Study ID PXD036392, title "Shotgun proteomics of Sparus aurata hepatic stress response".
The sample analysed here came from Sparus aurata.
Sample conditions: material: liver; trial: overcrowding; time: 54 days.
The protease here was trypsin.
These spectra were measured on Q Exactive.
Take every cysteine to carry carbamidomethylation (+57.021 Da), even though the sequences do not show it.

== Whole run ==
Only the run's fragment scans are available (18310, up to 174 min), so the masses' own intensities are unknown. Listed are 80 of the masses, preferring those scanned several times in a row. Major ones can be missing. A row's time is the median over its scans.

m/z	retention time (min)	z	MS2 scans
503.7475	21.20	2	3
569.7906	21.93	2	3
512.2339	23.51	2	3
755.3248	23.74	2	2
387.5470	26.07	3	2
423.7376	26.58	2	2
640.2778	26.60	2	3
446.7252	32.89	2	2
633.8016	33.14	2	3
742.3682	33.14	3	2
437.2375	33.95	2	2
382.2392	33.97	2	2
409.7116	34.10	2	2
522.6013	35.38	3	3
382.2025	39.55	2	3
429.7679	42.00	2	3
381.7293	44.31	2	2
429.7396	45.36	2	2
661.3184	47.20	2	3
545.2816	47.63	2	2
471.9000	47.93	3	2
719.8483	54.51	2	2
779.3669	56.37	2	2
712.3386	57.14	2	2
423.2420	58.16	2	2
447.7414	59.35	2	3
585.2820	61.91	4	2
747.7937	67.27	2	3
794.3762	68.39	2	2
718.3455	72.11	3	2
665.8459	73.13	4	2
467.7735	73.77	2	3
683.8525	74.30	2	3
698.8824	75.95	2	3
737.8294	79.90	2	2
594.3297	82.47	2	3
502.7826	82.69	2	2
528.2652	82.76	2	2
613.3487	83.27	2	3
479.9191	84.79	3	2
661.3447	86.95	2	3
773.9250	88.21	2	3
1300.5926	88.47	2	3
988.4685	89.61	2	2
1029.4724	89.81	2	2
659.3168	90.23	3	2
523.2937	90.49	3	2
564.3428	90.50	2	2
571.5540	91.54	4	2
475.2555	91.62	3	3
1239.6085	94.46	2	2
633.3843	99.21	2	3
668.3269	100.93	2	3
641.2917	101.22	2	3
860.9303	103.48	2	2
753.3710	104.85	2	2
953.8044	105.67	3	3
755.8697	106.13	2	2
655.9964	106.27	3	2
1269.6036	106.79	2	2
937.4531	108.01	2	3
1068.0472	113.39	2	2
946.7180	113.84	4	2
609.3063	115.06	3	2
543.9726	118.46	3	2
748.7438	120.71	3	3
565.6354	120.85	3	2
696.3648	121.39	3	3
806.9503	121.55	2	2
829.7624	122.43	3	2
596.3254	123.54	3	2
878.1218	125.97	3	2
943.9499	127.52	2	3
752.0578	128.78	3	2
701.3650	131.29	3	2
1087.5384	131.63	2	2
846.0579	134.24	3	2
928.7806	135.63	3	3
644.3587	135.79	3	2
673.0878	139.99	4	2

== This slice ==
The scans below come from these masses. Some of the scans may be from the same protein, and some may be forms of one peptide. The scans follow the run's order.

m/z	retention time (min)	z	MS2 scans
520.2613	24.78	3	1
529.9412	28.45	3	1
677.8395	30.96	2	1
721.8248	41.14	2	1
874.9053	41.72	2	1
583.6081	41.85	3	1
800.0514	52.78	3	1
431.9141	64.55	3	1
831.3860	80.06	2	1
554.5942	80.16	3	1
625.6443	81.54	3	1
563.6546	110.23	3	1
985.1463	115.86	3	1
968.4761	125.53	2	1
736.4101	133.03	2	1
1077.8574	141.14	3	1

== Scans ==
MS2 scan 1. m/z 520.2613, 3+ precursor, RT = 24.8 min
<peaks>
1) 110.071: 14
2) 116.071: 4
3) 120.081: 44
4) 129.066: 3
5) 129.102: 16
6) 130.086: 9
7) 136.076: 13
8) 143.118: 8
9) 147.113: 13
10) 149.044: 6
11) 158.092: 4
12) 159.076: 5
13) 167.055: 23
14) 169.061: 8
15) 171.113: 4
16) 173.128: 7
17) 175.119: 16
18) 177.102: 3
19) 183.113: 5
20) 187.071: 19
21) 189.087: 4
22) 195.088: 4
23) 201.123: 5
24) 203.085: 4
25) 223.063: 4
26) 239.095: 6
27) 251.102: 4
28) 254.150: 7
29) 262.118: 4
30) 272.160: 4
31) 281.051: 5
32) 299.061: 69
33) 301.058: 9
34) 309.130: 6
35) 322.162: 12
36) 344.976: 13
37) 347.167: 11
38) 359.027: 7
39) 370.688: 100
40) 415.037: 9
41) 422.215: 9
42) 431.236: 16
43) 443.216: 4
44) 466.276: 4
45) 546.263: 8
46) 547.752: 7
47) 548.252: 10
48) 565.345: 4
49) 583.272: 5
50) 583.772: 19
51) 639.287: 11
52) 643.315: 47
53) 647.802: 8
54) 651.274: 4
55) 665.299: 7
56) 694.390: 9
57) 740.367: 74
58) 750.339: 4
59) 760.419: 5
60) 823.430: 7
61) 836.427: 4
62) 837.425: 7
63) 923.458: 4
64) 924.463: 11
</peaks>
Rank 1: HGNIQDAEEVYRK
Confidence in the match: good
Source protein: Pre-mRNA-processing factor 39 (PRPF39, A0A671YNW2)
Fragment ions:
110.071	H immonium
129.102	y1-H2O
130.086	y1-NH3
136.076	Y immonium
147.113	y1
195.088	b2
309.130	b3
422.215	b4
466.276	y3
565.345	y4
665.299	b6
694.390	y5
823.430	y6

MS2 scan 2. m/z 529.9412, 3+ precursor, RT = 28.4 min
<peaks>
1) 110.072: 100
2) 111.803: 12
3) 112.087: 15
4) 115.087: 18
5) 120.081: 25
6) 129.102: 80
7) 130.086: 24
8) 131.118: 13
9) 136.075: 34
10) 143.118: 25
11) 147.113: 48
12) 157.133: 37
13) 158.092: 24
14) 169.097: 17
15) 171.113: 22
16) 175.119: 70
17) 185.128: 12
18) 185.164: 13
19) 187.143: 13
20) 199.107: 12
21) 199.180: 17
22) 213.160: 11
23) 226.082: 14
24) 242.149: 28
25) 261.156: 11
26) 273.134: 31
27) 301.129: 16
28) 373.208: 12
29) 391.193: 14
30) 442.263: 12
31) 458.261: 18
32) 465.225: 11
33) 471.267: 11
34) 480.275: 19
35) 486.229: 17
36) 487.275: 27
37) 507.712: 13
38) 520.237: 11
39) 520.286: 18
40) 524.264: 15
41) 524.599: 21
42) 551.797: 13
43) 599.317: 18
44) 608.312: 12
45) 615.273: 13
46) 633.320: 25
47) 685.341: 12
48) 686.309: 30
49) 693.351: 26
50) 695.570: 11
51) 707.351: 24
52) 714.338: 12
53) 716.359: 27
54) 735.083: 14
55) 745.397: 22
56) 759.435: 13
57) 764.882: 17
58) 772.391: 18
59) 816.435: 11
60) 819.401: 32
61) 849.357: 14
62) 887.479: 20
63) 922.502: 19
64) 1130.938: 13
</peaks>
Rank 1: RAEEEAIRLESER
Confidence in the match: firm
Source protein: Ezrin b (EZR, A0A671VIE1)
Fragment ions:
112.087	R-NH3 immonium
158.092	y1-NH3
175.119	y1
391.193	y3
486.229	b4
487.275	y8^2
520.237	y4
524.264	p-NH3^3
524.599	p-NH3^3 13C
551.797	y9^2
599.317	b10^2
615.273	b5
633.320	y5
686.309	b6
707.351	b12^2
716.359	y12^2
772.391	y6-NH3

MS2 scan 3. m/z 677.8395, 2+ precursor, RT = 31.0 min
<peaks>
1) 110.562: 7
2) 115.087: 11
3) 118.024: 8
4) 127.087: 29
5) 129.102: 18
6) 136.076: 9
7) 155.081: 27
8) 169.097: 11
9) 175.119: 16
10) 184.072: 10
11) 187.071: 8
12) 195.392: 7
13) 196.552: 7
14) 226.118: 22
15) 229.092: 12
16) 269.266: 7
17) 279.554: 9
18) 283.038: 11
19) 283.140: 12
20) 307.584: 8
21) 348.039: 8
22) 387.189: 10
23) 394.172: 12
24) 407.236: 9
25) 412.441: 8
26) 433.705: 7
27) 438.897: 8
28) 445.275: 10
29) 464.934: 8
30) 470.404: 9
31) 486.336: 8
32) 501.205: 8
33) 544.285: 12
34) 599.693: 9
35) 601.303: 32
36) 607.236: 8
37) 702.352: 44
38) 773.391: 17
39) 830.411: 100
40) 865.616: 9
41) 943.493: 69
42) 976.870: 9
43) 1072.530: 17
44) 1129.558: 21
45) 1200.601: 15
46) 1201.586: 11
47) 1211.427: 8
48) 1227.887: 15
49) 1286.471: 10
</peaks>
Rank 1: GPAGELGATGPTGNR
Confidence in the match: firm
Source protein: Collagen, type I, alpha 2 (COL1A2, A0A671TPX8)
Fragment ions:
127.087	a2
155.081	b2
169.097	internal-PA
175.119	y1
187.071	internal-GE
226.118	b3
283.140	b4
394.172	b5-H2O
544.285	y5
601.303	y6
702.352	y7
773.391	y8
830.411	y9
943.493	y10
1072.530	y11
1129.558	y12
1200.601	y13

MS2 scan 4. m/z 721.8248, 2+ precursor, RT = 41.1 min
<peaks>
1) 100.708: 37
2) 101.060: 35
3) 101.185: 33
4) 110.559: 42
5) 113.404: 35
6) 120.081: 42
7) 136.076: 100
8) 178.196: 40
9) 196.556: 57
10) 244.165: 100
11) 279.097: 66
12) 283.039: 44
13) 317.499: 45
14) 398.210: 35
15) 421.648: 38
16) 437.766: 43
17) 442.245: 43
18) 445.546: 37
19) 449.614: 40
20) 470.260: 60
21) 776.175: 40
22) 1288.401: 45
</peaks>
Rank 1: YDVSSSGGGYPEPK
Confidence in the match: tentative
Source protein: Zona occludens protein 1 (TJP1, A0A671VA51), if the peptide is right
Fragment ions:
136.076	Y immonium
244.165	y2
279.097	b2
470.260	y4

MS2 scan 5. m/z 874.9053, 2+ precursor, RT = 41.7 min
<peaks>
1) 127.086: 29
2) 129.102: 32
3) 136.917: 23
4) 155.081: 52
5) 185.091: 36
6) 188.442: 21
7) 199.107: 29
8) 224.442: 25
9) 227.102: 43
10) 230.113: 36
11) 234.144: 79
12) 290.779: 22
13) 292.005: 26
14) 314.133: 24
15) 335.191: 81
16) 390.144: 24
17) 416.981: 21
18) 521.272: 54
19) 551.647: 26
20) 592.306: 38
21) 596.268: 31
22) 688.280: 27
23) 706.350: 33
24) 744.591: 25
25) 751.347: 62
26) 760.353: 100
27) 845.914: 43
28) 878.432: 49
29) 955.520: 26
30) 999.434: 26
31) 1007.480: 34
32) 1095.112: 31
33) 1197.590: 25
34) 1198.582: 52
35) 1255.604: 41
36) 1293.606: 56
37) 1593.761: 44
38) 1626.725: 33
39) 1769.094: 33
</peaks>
Rank 1: AASPEGTQETANAWTSK
Confidence in the match: firm
Source protein: Vigilin (HDLBP, A0A671VJ82)
Fragment ions:
129.102	y1-H2O
185.091	internal-SP
199.107	internal-PE-CO
227.102	internal-PE
230.113	b3
234.144	y2
314.133	internal-SPE
335.191	y3
521.272	y4
592.306	y5
596.268	b7-H2O
706.350	y6
751.347	y14-H2O^2
760.353	y14^2
878.432	y8
1007.480	y9
1293.606	y12

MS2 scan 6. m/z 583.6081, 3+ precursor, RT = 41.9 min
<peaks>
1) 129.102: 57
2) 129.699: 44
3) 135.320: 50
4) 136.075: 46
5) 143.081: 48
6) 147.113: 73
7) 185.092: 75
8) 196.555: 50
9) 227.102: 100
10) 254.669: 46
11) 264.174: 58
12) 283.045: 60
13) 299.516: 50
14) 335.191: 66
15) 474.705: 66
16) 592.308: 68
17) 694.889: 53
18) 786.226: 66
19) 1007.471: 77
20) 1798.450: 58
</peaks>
Same neutral mass as scan 5, in a different charge state and at about the same time. Recurring here: scan 5's y3, y5 and y9.
Rank 1: AASPEGTQETANAWTSK
Confidence in the match: good
Source protein: Vigilin (HDLBP, A0A671VJ82)
Fragment ions:
129.102	y1-H2O
143.081	b2
147.113	y1
335.191	y3
592.308	y5
1007.471	y9

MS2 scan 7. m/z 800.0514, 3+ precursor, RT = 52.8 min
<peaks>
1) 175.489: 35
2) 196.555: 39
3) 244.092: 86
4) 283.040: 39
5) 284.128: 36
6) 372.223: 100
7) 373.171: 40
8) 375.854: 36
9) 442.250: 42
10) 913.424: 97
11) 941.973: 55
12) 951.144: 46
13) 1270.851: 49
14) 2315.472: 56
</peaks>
Rank 1: DQDSAVQNLTVEGKPEDEAPQK
Confidence in the match: tentative
Source protein: Pinin (pnn, A0A671XCQ9), if the peptide is right
Fragment ions:
244.092	b2
372.223	y3
373.171	internal-DSAV
913.424	y8

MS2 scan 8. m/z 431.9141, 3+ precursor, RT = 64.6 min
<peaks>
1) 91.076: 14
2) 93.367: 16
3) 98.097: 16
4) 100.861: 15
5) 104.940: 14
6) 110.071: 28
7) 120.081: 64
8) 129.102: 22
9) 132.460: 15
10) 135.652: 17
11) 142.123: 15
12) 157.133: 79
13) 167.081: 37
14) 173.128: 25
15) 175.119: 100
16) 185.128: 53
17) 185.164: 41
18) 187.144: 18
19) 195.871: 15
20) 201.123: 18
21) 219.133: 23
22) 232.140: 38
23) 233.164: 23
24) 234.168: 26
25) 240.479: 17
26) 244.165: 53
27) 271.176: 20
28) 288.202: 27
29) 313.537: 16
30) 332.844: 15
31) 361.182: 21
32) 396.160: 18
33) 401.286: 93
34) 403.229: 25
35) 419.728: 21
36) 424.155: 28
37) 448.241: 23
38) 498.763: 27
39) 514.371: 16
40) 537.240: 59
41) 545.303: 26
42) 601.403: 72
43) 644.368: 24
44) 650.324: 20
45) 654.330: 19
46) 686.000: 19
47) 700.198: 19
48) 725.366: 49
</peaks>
Rank 1: IAITGLANHLDR
Confidence in the match: firm
Source protein: Vigilin (HDLBP, A0A671VJ82)
Fragment ions:
110.071	H immonium
157.133	a2
175.119	y1
185.128	b2
332.844	y9^3
403.229	y3
419.728	y7^2
448.241	y8^2
498.763	y9^2
654.330	y5
725.366	y6

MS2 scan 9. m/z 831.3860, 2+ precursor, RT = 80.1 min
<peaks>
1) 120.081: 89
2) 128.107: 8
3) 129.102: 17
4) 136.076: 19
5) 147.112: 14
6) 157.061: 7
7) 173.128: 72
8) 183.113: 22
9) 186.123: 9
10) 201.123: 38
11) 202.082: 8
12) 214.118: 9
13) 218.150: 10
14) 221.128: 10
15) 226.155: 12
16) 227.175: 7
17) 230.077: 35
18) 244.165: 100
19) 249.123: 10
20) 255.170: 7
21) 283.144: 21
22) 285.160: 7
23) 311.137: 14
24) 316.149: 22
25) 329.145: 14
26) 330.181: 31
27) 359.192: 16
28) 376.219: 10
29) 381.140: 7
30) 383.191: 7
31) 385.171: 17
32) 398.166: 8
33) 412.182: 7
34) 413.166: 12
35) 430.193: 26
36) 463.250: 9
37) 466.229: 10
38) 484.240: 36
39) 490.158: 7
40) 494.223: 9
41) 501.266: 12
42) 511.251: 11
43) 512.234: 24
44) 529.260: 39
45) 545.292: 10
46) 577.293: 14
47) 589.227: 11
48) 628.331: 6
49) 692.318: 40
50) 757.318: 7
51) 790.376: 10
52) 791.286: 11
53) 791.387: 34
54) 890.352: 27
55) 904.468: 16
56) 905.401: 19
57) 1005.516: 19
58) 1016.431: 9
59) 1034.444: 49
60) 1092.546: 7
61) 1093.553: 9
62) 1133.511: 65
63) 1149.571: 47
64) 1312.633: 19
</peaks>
Rank 1: SLDNVVEDNMSVDPK
Confidence in the match: firm
Source protein: Vigilin (HDLBP, A0A671VJ82)
Fragment ions:
129.102	y1-H2O
147.112	y1
173.128	a2
183.113	b2-H2O
186.123	internal-NV-CO
201.123	b2
202.082	internal-DN-CO
214.118	internal-NV
226.155	y2-H2O
230.077	internal-DN
244.165	y2
316.149	b3
329.145	internal-DNV
359.192	y3
412.182	b4-H2O
413.166	b4-NH3
430.193	b4
490.158	internal-EDNM
501.266	a5
511.251	b5-H2O
512.234	b5-NH3
529.260	b5
545.292	y5
628.331	b6
790.376	y7
905.401	y8
1016.431	y9-H2O
1034.444	y9
1133.511	y10
Probably co-isolated: VTFYGSTLVDNSSAAK, 2+, precursor 830.41. Ions: y2 218.150, y4 376.219, y5 463.250, y6 577.293, y7 692.318, y8 791.387, y9 904.468, y10 1005.516, y11 1092.546, y12 1149.571, y13 1312.633

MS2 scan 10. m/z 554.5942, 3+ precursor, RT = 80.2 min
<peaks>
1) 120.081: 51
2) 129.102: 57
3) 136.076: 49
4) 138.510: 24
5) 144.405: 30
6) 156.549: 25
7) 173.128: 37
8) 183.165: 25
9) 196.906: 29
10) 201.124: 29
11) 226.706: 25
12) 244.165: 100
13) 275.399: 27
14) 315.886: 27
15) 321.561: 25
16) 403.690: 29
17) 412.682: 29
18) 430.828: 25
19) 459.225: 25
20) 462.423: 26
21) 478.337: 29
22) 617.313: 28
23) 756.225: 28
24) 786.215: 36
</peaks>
Rank 1: SLDNVVEDNMSVDPK
Confidence in the match: tentative
Source protein: Vigilin (HDLBP, A0A671VJ82), if the peptide is right
Fragment ions:
129.102	y1-H2O
173.128	a2
201.124	b2
244.165	y2

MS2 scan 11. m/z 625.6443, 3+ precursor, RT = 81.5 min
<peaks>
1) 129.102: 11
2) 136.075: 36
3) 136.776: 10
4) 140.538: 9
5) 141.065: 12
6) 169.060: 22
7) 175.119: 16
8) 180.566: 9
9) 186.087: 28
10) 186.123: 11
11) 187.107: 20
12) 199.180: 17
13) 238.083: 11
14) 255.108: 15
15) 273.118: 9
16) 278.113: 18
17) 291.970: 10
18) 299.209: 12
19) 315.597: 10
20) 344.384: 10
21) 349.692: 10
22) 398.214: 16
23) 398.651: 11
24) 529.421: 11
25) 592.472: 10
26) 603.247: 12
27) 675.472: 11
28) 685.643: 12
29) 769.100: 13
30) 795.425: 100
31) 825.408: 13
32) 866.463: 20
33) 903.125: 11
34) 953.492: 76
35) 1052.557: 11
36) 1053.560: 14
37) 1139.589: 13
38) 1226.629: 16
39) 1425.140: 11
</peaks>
Rank 1: ANSYNVSSVSAPSWLHR
Confidence in the match: firm
Source protein: Vigilin (HDLBP, A0A671VJ82)
Fragment ions:
136.075	Y immonium
169.060	b2-NH3
175.119	y1
186.087	b2
187.107	internal-VS
255.108	b3-H2O
273.118	b3
278.113	internal-YN
349.692	y5^2
398.214	y6^2
795.425	y6
866.463	y7
953.492	y8
1052.557	y9
1053.560	y9 13C
1139.589	y10
1226.629	y11

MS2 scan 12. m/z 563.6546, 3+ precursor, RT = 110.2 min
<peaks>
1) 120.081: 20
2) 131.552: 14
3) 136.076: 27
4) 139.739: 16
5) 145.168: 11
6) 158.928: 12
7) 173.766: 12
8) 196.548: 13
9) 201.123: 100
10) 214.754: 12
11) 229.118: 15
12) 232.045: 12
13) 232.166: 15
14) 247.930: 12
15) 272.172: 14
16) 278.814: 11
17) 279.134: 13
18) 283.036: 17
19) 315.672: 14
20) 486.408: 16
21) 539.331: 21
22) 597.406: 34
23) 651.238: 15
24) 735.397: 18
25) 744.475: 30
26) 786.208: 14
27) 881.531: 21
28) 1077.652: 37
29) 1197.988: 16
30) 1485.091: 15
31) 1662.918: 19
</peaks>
Rank 1: DISPQAPVHFLVIPR
Confidence in the match: good
Source protein: Histidine triad nucleotide binding protein 2 (HINT2, A0A671UHA4)
Fragment ions:
120.081	F immonium
201.123	a2
229.118	b2
272.172	y2
539.331	y9^2
597.406	y5
744.475	y6
881.531	y7
1077.652	y9

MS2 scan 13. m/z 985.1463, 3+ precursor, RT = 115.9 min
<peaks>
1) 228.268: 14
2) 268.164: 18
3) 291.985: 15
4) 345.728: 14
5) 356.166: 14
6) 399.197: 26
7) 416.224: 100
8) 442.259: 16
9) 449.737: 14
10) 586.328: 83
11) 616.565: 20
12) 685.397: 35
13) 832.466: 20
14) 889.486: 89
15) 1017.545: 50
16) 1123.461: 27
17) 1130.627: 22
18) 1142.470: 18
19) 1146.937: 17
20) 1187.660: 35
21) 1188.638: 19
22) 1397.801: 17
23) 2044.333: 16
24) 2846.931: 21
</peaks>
Rank 1: GSSGESGPP[Oxidation]GPSGAP[Oxidation]GTSGPLGLQGFVGLP[Oxidation]GAR
Confidence in the match: speculative
Source protein: Collagen, type I, alpha 2 (COL1A2, A0A671TPX8), if the peptide is right
Fragment ions:
268.164	internal-GPL
399.197	y4-NH3
416.224	y4
586.328	y6
685.397	y7
832.466	y8
889.486	y9
1017.545	y10
1123.461	b14-H2O
1130.627	y11
1187.660	y12

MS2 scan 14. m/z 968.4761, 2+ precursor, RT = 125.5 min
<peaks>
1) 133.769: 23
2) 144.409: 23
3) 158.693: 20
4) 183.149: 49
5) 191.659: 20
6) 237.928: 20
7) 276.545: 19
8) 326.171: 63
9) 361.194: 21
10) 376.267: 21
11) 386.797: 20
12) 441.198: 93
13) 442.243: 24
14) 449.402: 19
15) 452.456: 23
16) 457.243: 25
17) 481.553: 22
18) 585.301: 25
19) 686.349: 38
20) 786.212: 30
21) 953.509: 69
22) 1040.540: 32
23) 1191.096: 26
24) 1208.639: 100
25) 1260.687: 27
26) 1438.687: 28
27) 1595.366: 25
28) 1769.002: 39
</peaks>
Rank 1: WTPLDDPASPGITGAFYK
Confidence in the match: good
Source protein: Carboxypeptidase (SCPEP1, A0A671UCM1)
Fragment ions:
326.171	internal-PLD
441.198	internal-PLDD
457.243	y3
585.301	y5
686.349	y6
953.509	y9
1040.540	y10
1208.639	y12
1438.687	y14

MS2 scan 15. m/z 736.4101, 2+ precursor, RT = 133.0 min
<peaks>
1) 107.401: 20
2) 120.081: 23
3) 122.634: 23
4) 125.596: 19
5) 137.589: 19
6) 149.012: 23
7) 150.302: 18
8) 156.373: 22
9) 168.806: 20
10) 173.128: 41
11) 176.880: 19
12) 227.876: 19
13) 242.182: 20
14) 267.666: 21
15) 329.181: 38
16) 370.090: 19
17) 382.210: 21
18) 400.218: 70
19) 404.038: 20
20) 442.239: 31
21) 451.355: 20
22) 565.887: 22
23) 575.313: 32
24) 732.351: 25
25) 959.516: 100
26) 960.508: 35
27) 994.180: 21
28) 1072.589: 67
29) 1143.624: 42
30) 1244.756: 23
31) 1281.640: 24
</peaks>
Rank 1: SLQALGDVISAELR
Confidence in the match: good
Source protein: Phenylalanine--tRNA ligase alpha subunit (FARSA, A0A671Y4H1)
Fragment ions:
173.128	a2
329.181	b3
382.210	b4-H2O
400.218	b4
575.313	y5
959.516	y9
1072.589	y10
1143.624	y11

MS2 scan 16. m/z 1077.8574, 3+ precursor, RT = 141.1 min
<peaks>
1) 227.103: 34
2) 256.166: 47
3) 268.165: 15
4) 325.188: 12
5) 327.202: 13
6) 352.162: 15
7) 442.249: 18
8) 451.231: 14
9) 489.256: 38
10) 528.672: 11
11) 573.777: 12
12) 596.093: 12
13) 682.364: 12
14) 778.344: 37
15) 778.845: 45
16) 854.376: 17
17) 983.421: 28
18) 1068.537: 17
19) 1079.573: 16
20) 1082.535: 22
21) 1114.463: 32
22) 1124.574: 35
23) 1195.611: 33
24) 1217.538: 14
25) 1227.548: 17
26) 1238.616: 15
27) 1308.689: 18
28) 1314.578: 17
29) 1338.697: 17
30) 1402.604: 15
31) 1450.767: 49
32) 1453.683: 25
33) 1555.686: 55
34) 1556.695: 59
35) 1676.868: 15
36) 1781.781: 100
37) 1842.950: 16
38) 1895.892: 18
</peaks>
Rank 1: AALAGGTTMIVDHVIPEPGSSLMESYDQWR
Confidence in the match: good
Source protein: Dihydropyrimidinase like 3 (dpysl3, A0A671Y1D7)
Fragment ions:
227.103	internal-PE
256.166	b3
327.202	b4
352.162	internal-VDH
451.231	internal-VDHV
489.256	y3
778.344	y13^2
778.845	y13^2 13C
854.376	y6
983.421	y7
1114.463	y8
1227.548	y9
1238.616	b13
1314.578	y10
1450.767	b15
1555.686	y13
1556.695	y13 13C
1676.868	b17
1781.781	y15

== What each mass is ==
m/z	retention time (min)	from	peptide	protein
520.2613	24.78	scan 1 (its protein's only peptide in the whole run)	HGNIQDAEEVYRK	PRPF39 (rests on one peptide)
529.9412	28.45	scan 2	RAEEEAIRLESER	EZR
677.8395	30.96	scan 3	GPAGELGATGPTGNR	COL1A2
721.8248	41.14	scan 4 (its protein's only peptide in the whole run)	YDVSSSGGGYPEPK (uncertain)	TJP1, if the peptide is right (rests on one peptide)
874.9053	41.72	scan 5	AASPEGTQETANAWTSK	HDLBP
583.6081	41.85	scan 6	AASPEGTQETANAWTSK	HDLBP
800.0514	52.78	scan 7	DQDSAVQNLTVEGKPEDEAPQK (uncertain)	pnn, if the peptide is right
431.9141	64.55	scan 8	IAITGLANHLDR	HDLBP
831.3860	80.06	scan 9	SLDNVVEDNMSVDPK	HDLBP
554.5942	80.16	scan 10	SLDNVVEDNMSVDPK (uncertain)	HDLBP, if the peptide is right
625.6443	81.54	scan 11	ANSYNVSSVSAPSWLHR	HDLBP
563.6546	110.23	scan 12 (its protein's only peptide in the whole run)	DISPQAPVHFLVIPR	HINT2 (rests on one peptide)
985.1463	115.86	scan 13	GSSGESGPP[Oxidation]GPSGAP[Oxidation]GTSGPLGLQGFVGLP[Oxidation]GAR (only a guess)	COL1A2, if the peptide is right
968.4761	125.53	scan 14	WTPLDDPASPGITGAFYK	SCPEP1
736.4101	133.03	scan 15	SLQALGDVISAELR	FARSA
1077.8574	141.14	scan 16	AALAGGTTMIVDHVIPEPGSSLMESYDQWR	dpysl3

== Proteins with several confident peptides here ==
- Scans 5, 6, 8, 9 and 11: 4 peptides of Vigilin (HDLBP, A0A671VJ82). These scans cover residues 55-71, 365-381, 800-814 and 1021-1032 of its 1274 residues. Scan 10 may belong here too.